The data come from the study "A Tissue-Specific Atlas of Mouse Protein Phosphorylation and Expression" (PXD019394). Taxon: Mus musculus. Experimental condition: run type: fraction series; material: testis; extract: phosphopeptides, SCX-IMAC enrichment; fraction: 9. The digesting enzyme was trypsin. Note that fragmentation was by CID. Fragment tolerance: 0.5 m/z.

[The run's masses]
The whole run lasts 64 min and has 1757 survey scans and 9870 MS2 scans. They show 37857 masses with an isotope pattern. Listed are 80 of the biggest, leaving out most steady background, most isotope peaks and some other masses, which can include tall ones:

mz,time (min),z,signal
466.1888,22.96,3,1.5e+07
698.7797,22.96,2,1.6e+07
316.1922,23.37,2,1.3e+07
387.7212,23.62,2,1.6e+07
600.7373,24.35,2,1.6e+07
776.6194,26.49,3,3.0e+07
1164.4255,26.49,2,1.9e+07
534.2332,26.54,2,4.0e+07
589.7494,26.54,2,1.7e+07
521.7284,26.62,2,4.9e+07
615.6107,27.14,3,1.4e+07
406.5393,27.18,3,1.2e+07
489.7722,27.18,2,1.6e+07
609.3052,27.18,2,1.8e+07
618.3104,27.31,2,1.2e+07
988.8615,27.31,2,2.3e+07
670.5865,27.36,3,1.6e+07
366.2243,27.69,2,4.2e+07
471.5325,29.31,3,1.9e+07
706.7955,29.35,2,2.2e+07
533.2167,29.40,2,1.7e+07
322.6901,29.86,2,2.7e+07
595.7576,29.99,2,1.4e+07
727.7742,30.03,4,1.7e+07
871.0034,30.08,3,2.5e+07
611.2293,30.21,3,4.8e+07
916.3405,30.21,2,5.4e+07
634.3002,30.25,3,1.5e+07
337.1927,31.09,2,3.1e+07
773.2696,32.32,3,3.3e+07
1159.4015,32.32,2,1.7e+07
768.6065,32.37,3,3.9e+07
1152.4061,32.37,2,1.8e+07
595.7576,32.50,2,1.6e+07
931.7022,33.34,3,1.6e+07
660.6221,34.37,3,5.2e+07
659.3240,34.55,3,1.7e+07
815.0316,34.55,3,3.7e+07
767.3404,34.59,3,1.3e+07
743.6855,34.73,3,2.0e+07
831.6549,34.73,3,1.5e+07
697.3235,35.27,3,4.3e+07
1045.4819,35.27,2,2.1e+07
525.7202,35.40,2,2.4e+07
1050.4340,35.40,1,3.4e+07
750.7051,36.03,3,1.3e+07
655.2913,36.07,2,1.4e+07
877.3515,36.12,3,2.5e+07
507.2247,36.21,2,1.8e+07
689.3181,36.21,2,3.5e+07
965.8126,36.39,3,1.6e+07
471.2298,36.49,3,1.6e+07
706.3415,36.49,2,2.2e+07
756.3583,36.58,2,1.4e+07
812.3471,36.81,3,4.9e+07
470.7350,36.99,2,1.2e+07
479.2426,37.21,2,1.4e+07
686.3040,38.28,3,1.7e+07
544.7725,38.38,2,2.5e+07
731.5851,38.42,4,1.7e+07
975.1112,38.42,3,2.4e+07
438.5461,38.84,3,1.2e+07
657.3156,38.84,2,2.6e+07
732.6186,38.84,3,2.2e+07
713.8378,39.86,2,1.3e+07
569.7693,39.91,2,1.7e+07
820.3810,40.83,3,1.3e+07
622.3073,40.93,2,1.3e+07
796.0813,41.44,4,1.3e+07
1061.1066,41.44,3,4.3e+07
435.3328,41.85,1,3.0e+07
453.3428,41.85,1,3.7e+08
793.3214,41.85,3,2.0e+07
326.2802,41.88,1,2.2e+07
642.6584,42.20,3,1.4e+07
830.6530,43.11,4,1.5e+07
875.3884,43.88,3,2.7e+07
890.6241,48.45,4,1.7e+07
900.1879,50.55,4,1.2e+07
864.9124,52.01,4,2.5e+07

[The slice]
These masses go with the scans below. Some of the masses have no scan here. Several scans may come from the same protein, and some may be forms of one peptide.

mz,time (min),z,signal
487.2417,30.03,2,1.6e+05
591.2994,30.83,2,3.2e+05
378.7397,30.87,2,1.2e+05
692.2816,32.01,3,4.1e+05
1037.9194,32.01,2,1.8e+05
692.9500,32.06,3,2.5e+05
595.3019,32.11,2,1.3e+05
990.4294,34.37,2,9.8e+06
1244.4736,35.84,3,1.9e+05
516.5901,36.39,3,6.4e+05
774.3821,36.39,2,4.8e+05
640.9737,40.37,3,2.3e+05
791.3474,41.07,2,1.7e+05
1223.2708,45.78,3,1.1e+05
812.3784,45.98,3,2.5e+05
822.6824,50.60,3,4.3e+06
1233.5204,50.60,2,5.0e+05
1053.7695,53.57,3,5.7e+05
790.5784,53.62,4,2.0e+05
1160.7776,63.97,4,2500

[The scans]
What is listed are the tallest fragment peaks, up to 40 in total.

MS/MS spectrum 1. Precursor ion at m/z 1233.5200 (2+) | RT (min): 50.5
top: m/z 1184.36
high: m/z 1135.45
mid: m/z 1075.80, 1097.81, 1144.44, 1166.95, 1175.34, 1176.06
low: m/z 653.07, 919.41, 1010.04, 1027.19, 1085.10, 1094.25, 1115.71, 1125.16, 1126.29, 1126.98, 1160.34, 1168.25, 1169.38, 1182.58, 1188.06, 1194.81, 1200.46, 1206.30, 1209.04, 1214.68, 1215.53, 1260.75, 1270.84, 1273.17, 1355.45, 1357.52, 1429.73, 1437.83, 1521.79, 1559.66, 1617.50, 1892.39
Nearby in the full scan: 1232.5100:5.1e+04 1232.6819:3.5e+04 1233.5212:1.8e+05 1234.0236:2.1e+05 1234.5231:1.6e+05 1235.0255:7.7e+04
Leading candidate: RNDS[Phospho]S[Phospho]ELEDLSELEDLKDAK
Match confidence: 70%
Close rivals: RNDS[Phospho]SELEDLS[Phospho]ELEDLKDAK (10%); RNDSS[Phospho]ELEDLS[Phospho]ELEDLKDAK (10%)
Identified fragments (top candidate):
1075.80	b18-H3PO4²⁺
1160.34	b19²⁺
1184.36	parent-H3PO4²⁺
1188.06	b9-H2O
1206.30	b9
1357.52	y12-H2O
1617.50	y14
1892.39	b15

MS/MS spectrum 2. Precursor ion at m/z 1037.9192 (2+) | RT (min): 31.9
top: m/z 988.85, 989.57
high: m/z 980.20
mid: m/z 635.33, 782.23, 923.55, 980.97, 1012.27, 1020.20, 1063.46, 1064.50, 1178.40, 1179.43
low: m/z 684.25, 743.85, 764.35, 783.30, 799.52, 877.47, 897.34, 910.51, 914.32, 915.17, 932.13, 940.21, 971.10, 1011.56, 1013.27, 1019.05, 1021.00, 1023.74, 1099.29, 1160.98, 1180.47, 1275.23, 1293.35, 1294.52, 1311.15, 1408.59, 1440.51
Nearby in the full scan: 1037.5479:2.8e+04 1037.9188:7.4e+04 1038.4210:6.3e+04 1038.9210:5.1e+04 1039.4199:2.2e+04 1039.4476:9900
Leading candidate: GGDRNS[Phospho]DDDSVLEASSSQR
Match confidence: 99%
Identified fragments:
635.33	y6
684.25	b7-H3PO4
764.35	y7
782.23	b7
877.47	y8
897.34	b8
914.32	b9-H3PO4
915.17	b9-H3PO4 iso1
923.55	y16²⁺
988.85	parent-H3PO4²⁺
1012.27	b9
1013.27	b9 iso1
1063.46	y10
1064.50	y10 iso1
1099.29	b10
1408.59	y13
1440.51	b13

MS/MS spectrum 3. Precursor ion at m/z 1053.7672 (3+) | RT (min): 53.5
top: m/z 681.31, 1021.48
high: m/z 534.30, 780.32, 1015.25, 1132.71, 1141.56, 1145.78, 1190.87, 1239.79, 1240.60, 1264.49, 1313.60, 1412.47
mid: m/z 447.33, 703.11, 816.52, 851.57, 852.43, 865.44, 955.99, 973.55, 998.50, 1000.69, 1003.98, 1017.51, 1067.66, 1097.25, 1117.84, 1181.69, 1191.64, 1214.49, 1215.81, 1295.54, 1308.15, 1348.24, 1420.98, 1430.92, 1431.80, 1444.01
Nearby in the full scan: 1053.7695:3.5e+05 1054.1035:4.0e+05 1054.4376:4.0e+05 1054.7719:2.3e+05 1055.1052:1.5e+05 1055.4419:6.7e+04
Leading candidate: WC[Carbamidomethyl]HIVRDS[Phospho]DS[Phospho]LAESEFESAVFSQGSR
Match confidence: 85%
Close rivals: WC[Carbamidomethyl]HIVRDS[Phospho]DSLAES[Phospho]EFESAVFSQGSR (5%)
Identified fragments (top candidate):
447.33	y4
534.30	y5
681.31	y6
780.32	y7 or y14²⁺
851.57	y8
865.44	b13²⁺
955.99	y17²⁺
973.55	b15²⁺
1021.48	parent-H3PO4³⁺
1067.66	y10
1097.25	y19²⁺
1141.56	b19-H3PO4²⁺
1181.69	b19-H2O²⁺
1190.87	b19²⁺ or b20-H3PO4²⁺
1214.49	y11
1239.79	b20²⁺
1264.49	b21-H3PO4²⁺
1308.15	b22-H3PO4²⁺
1313.60	b21²⁺
1348.24	b22-H2O²⁺
1420.98	b23²⁺
1444.01	b25-H3PO4²⁺

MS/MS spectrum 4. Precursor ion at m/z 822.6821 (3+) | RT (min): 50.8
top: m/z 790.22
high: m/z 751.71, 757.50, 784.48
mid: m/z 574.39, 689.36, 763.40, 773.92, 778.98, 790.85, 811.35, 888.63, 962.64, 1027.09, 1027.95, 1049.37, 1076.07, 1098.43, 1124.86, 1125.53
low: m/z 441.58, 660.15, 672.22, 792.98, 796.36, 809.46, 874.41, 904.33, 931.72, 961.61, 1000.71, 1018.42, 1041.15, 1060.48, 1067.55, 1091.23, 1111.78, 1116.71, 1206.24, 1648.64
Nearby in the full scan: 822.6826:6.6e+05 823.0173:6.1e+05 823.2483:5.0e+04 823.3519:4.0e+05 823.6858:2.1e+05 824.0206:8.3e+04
Leading candidate: RNDS[Phospho]S[Phospho]ELEDLSELEDLKDAK
Match confidence: 95%
Identified fragments:
660.15	b10²⁺
689.36	y6
790.22	parent-H3PO4³⁺
809.46	y14²⁺
931.72	y8
1018.42	b17-H3PO4²⁺
1041.15	y17²⁺
1049.37	y18-H3PO4²⁺
1060.48	y9
1067.55	b17²⁺
1076.07	b18-H3PO4²⁺
1091.23	b8
1098.43	y18²⁺
1111.78	b19-H3PO4²⁺
1124.86	b18²⁺
1206.24	b9
1648.64	b13

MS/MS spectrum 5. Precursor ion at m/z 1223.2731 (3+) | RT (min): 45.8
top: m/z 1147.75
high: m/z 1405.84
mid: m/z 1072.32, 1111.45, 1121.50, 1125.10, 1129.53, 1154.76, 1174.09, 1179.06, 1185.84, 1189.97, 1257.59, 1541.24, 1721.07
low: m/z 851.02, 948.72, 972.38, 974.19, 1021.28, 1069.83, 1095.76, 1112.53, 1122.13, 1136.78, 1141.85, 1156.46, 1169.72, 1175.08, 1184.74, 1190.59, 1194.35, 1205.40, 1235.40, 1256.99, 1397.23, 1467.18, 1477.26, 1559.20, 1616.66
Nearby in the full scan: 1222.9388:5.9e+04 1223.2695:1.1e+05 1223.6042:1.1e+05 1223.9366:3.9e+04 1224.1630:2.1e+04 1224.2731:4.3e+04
Leading candidate: ILPSSAC[Carbamidomethyl]QPSLGVDSNPEDGEQSLLTDQQSIPKR with an M+1 precursor
Match confidence: 85%
Identified fragments:
1021.28	y18²⁺
1121.50	y20²⁺
1136.78	b11-H2O
1147.75	y32³⁺
1154.76	b11
1179.06	y21²⁺
1185.84	y10
1405.84	y26²⁺
1721.07	y32²⁺

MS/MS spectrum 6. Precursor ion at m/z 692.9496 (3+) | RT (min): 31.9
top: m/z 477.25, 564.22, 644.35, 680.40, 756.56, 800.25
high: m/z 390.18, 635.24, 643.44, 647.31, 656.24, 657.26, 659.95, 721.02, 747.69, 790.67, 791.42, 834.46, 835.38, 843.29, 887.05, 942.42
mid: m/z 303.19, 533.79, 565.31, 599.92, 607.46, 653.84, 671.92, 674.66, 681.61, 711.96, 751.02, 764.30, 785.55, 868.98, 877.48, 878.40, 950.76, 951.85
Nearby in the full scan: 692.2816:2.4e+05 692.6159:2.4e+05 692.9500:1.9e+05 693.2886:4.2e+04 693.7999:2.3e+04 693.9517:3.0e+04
Leading candidate: GGDRNS[Phospho]DDDSVLEASSSQR with an M+2 precursor
Match confidence: 65%
Close rivals: GGDRNSDDDS[Phospho]VLEASSSQR with an M+2 precursor (35%)
Identified fragments (top candidate):
303.19	y2
390.18	y3
477.25	y4
564.22	y5
565.31	y5 iso1
599.92	b11²⁺
607.46	b12-H3PO4²⁺
635.24	y6
647.31	y12²⁺ or b12-H2O²⁺
656.24	b12²⁺
659.95	parent-H3PO4³⁺
671.92	b13-H3PO4²⁺
711.96	b13-H2O²⁺
721.02	b13²⁺
751.02	b15-H3PO4²⁺
756.56	b14²⁺
764.30	y7
800.25	b15²⁺
843.29	b16²⁺
877.48	y8
887.05	b17²⁺
950.76	b18²⁺

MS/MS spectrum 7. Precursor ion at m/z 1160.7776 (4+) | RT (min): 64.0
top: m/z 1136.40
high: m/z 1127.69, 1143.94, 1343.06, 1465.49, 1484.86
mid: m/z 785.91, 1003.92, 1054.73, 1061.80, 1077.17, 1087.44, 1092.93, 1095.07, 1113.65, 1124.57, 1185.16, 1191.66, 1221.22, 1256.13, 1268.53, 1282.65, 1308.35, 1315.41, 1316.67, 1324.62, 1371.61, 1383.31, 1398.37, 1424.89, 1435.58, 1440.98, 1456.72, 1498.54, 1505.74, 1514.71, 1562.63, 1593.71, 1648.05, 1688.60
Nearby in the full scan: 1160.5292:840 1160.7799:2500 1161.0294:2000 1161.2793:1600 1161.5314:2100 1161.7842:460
Leading candidate: IYHPSC[Carbamidomethyl]YEDYQNTSSFDC[Carbamidomethyl]TPS[Phospho]PSKTPVENPLNIMLNIVK with an M+1 precursor
Match confidence: 55%
Close rivals: IYHPSC[Carbamidomethyl]YEDYQNTSSFDC[Carbamidomethyl]TPSPSKT[Phospho]PVENPLNIMLNIVK with an M+1 precursor (5%); IYHPSC[Carbamidomethyl]YEDYQN[Deamidated]TSSFDC[Carbamidomethyl]TPS[Phospho]PSKTPVENPLNIMLNIVK (5%); IYHPSC[Carbamidomethyl]YEDYQNTSSFDC[Carbamidomethyl]TPSPS[Phospho]KTPVENPLNIMLNIVK with an M+1 precursor (5%)
Identified fragments (top candidate):
1054.73	b17²⁺
1087.44	y19²⁺ or y20-H3PO4²⁺
1124.57	b28³⁺
1136.40	parent-H3PO4⁴⁺
1185.16	b19²⁺
1316.67	b22-H3PO4²⁺
1324.62	y23²⁺
1456.72	b11
1465.49	b37³⁺
1484.86	y26²⁺
1498.54	b38³⁺
1514.71	b25-H2O²⁺
1593.71	y14

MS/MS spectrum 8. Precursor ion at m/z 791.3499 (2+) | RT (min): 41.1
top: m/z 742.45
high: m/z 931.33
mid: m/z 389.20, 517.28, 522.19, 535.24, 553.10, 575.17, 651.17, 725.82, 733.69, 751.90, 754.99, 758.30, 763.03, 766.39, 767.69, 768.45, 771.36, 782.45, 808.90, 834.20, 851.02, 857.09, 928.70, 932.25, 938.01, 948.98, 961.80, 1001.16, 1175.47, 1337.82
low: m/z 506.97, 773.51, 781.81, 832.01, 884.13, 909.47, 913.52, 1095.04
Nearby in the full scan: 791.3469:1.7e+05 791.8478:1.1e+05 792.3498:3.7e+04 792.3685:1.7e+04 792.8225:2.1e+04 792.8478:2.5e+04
Leading candidate: [Gln->pyro-Glu]-QKS[Phospho]DEPQMSVLEK
Match confidence: 99%
Identified fragments:
389.20	y3
522.19	b4
553.10	b5-H3PO4
575.17	y5
651.17	b5
742.45	parent-H3PO4²⁺
782.45	parent-H2O²⁺
834.20	y7
909.47	b8-H3PO4
913.52	y8-H2O
931.33	y8
932.25	y8 iso1
1175.47	y10

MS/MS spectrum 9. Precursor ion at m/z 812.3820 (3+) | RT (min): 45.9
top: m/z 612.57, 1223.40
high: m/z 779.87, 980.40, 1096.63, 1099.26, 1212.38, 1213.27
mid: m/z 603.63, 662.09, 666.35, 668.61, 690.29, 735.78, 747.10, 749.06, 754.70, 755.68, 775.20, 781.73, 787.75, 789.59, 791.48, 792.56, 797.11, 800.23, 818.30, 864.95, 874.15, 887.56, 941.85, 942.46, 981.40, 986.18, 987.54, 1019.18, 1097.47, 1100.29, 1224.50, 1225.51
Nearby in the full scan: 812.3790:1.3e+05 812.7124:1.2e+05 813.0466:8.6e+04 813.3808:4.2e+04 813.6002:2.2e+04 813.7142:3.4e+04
Leading candidate: [Acetyl]-MDYTHQPALIPC[Carbamidomethyl]GQDKYMPK
Match confidence: 90%
Identified fragments:
612.57	y10²⁺
662.09	y17³⁺ or a5
666.35	y5
668.61	y11²⁺
690.29	b5
754.70	y19³⁺ or b13-H2O²⁺
818.30	b6
941.85	y16²⁺
986.18	b8
1096.63	b18²⁺
1099.26	b9
1100.29	b9 iso1
1212.38	b10
1213.27	b10 iso1
1223.40	y10
1224.50	y10 iso1

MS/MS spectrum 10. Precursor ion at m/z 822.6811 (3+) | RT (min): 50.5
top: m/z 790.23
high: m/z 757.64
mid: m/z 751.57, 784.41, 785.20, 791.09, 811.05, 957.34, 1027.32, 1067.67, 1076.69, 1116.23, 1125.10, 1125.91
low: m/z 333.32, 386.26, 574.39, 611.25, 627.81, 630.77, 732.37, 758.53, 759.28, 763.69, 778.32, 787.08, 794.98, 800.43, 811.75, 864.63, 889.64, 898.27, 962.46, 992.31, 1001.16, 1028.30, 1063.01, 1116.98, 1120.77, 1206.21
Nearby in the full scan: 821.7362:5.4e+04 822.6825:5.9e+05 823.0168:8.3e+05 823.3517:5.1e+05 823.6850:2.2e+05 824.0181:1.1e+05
Same precursor as scan 4 and at about the same time. The peaks in common include that scan's b9, b17²⁺ and b18²⁺.
Leading candidate: RNDS[Phospho]S[Phospho]ELEDLSELEDLKDAK
Match confidence: 70%
Close rivals: RNDS[Phospho]SELEDLS[Phospho]ELEDLKDAK (20%); RNDSS[Phospho]ELEDLS[Phospho]ELEDLKDAK (10%)
Identified fragments (top candidate):
333.32	y3
386.26	b3
611.25	b10-H3PO4²⁺
630.77	y11²⁺
790.23	parent-H3PO4³⁺
957.34	y16²⁺
962.46	b7
1067.67	b17²⁺
1125.10	b18²⁺
1206.21	b9

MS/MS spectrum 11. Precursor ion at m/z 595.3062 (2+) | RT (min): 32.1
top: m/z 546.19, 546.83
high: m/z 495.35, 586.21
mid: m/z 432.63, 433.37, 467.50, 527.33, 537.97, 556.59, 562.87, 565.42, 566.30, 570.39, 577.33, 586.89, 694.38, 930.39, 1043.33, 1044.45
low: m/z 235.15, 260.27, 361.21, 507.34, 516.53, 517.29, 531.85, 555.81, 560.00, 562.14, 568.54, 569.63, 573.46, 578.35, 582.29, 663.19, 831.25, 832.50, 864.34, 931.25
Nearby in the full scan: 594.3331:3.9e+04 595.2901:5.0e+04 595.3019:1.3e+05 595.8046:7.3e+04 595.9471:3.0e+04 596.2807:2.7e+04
Leading candidate: SLGTHS[Phospho]PAVLK
Match confidence: 90%
Identified fragments:
260.27	y2
495.35	y9²⁺
527.33	y5
546.19	parent-H3PO4²⁺
565.42	b6-H3PO4
586.21	parent-H2O²⁺
663.19	b6
694.38	y6
832.50	b9-H3PO4
930.39	b9
931.25	b9 iso1
1043.33	b10

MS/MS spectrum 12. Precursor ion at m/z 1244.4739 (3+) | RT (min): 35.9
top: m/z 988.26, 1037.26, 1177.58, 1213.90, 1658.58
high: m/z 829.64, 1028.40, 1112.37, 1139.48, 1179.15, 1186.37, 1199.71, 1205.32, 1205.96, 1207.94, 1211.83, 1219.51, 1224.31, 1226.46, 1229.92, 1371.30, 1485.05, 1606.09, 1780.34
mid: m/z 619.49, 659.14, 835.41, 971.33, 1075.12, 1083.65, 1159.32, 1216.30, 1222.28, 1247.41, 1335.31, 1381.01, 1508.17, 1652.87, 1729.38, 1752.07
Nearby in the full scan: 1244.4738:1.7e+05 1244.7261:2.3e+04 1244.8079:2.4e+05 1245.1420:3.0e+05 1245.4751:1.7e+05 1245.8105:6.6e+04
Leading candidate: TVSTQHSTESQDNDQPDY[Phospho]DSVAS[Phospho]DEDTDVETR
Match confidence: 55%
Close rivals: TVSTQHSTESQDNDQPDYDS[Phospho]VAS[Phospho]DEDTDVETR (25%)
Identified fragments (top candidate):
619.49	y5
835.41	y7
971.33	b9
1037.26	y17²⁺
1159.32	y19²⁺
1186.37	b11
1207.94	b21²⁺
1211.83	parent-H3PO4³⁺
1216.30	y20²⁺
1219.51	y11-H3PO4
1335.31	b24-H3PO4²⁺
1381.01	y23²⁺
1508.17	b27-H3PO4²⁺
1658.58	b15

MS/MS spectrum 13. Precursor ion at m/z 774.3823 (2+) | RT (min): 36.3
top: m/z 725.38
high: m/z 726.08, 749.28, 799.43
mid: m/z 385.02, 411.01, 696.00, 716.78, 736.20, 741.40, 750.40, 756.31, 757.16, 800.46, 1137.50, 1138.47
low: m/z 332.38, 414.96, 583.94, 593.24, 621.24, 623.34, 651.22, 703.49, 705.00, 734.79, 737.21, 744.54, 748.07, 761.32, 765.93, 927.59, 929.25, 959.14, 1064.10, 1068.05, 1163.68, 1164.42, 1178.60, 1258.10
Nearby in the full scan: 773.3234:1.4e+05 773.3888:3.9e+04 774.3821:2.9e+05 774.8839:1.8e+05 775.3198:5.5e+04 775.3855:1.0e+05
Leading candidate: SRS[Phospho]PLQPTSEIPR
Match confidence: 85%
Close rivals: S[Phospho]RSPLQPTSEIPR (10%)
Identified fragments (top candidate):
385.02	y3
411.01	b3
593.24	a5
621.24	b5
651.22	b6-H3PO4
725.38	parent-H3PO4²⁺
749.28	b6
750.40	b6 iso1
799.43	y7
800.46	y7 iso1
927.59	y8
929.25	b8-H2O
1137.50	y10
1138.47	y10 iso1
1178.60	b11-H3PO4

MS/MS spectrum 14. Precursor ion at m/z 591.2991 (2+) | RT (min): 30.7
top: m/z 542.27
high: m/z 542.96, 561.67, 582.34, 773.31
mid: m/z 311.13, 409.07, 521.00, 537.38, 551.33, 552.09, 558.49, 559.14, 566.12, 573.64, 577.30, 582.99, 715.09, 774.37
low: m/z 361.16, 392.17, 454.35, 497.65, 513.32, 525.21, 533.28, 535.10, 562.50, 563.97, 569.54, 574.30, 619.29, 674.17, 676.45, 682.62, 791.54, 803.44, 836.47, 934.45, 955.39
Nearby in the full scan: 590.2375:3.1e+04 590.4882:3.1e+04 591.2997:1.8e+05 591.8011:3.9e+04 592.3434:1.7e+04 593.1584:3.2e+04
Leading candidate: ART[Phospho]PVSELTK
Match confidence: 99%
Identified fragments:
311.13	b3-H3PO4
361.16	y3
392.17	b3-NH3
409.07	b3
542.27	parent-H3PO4²⁺
559.14	y5-H2O
577.30	y5
582.34	parent-H2O²⁺
674.17	b6-H2O
676.45	y6
773.31	y7
774.37	y7 iso1
803.44	b7-H2O
836.47	b8-H3PO4
934.45	b8

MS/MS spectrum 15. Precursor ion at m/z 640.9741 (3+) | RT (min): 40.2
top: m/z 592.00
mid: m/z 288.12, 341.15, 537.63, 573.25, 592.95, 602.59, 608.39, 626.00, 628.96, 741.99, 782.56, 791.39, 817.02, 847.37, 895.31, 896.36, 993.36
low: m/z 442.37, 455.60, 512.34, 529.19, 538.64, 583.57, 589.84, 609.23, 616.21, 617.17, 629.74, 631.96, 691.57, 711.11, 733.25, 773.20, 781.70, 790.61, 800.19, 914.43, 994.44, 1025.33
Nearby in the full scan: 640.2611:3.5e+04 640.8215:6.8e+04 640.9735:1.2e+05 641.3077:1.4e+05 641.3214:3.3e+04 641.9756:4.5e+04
Leading candidate: KGGQLS[Phospho]PVC[Carbamidomethyl]NGGIMTPPK
Match confidence: 90%
Identified fragments:
341.15	y3
442.37	y4
512.34	b10-H3PO4²⁺
537.63	y10²⁺
573.25	y5
589.84	b11²⁺
608.39	parent-H3PO4³⁺
626.00	b13-H3PO4²⁺
691.57	b14-H3PO4²⁺
741.99	b15-H3PO4²⁺
847.37	b8
914.43	y9

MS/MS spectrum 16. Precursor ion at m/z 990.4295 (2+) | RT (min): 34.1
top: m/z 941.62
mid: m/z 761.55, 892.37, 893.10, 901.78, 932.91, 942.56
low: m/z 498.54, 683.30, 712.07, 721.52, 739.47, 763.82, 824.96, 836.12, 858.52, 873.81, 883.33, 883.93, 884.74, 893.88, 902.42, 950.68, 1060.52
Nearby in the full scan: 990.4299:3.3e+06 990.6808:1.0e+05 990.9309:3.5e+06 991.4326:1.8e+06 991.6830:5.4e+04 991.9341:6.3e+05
Leading candidate: SFGS[Phospho]PNRAYT[Phospho]HQVVTR
Match confidence: 45%
Close rivals: SFGS[Phospho]PNRAYTHQVVT[Phospho]R (25%); S[Phospho]FGSPNRAYT[Phospho]HQVVTR (5%)
Identified fragments (top candidate):
739.47	y6
761.55	y12²⁺
873.81	y14²⁺
902.42	y7-H2O
941.62	parent-H3PO4²⁺

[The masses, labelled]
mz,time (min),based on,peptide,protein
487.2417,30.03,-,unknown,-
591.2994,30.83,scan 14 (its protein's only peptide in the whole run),ART[Phospho]PVSELTK,N4bp1 (rests on one peptide)
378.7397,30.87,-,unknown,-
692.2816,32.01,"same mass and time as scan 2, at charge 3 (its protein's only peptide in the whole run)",GGDRNS[Phospho]DDDSVLEASSSQR,Fbrsl1 (rests on one peptide)
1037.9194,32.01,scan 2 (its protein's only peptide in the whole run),GGDRNS[Phospho]DDDSVLEASSSQR,Fbrsl1 (rests on one peptide)
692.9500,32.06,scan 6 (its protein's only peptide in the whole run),GGDRNS[Phospho]DDDSVLEASSSQR with an M+2 precursor (site uncertain),Fbrsl1 (rests on one peptide)
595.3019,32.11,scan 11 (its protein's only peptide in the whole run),SLGTHS[Phospho]PAVLK,Mki67 (rests on one peptide)
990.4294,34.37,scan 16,SFGS[Phospho]PNRAYT[Phospho]HQVVTR (only a guess),"Cdk7, if the peptide is right"
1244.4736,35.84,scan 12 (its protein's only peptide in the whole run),TVSTQHSTESQDNDQPDY[Phospho]DSVAS[Phospho]DEDTDVETR (uncertain),"Git2, if the peptide is right (rests on one peptide)"
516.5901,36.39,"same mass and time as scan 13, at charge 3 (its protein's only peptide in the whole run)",SRS[Phospho]PLQPTSEIPR (site uncertain),Rlim (rests on one peptide)
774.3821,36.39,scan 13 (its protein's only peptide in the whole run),SRS[Phospho]PLQPTSEIPR (site uncertain),Rlim (rests on one peptide)
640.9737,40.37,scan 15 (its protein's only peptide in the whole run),KGGQLS[Phospho]PVC[Carbamidomethyl]NGGIMTPPK,Ccne2 (rests on one peptide)
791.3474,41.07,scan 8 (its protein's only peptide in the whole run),[Gln->pyro-Glu]-QKS[Phospho]DEPQMSVLEK,Gcna (rests on one peptide)
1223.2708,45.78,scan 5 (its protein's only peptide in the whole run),ILPSSAC[Carbamidomethyl]QPSLGVDSNPEDGEQSLLTDQQSIPKR with an M+1 precursor,Pask (rests on one peptide)
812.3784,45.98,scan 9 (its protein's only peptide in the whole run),[Acetyl]-MDYTHQPALIPC[Carbamidomethyl]GQDKYMPK,Rassf2 (rests on one peptide)
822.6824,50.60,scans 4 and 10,RNDS[Phospho]S[Phospho]ELEDLSELEDLKDAK,Smarcad1
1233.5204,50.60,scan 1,RNDS[Phospho]S[Phospho]ELEDLSELEDLKDAK (site uncertain),Smarcad1
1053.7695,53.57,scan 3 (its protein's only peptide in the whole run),WC[Carbamidomethyl]HIVRDS[Phospho]DS[Phospho]LAESEFESAVFSQGSR (site uncertain),Phtf1 (rests on one peptide)
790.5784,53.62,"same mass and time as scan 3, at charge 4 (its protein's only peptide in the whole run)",WC[Carbamidomethyl]HIVRDS[Phospho]DS[Phospho]LAESEFESAVFSQGSR (site uncertain),Phtf1 (rests on one peptide)
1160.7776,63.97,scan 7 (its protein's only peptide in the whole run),IYHPSC[Carbamidomethyl]YEDYQNTSSFDC[Carbamidomethyl]TPS[Phospho]PSKTPVENPLNIMLNIVK with an M+1 precursor (uncertain),"Pcf11, if the peptide is right (rests on one peptide)"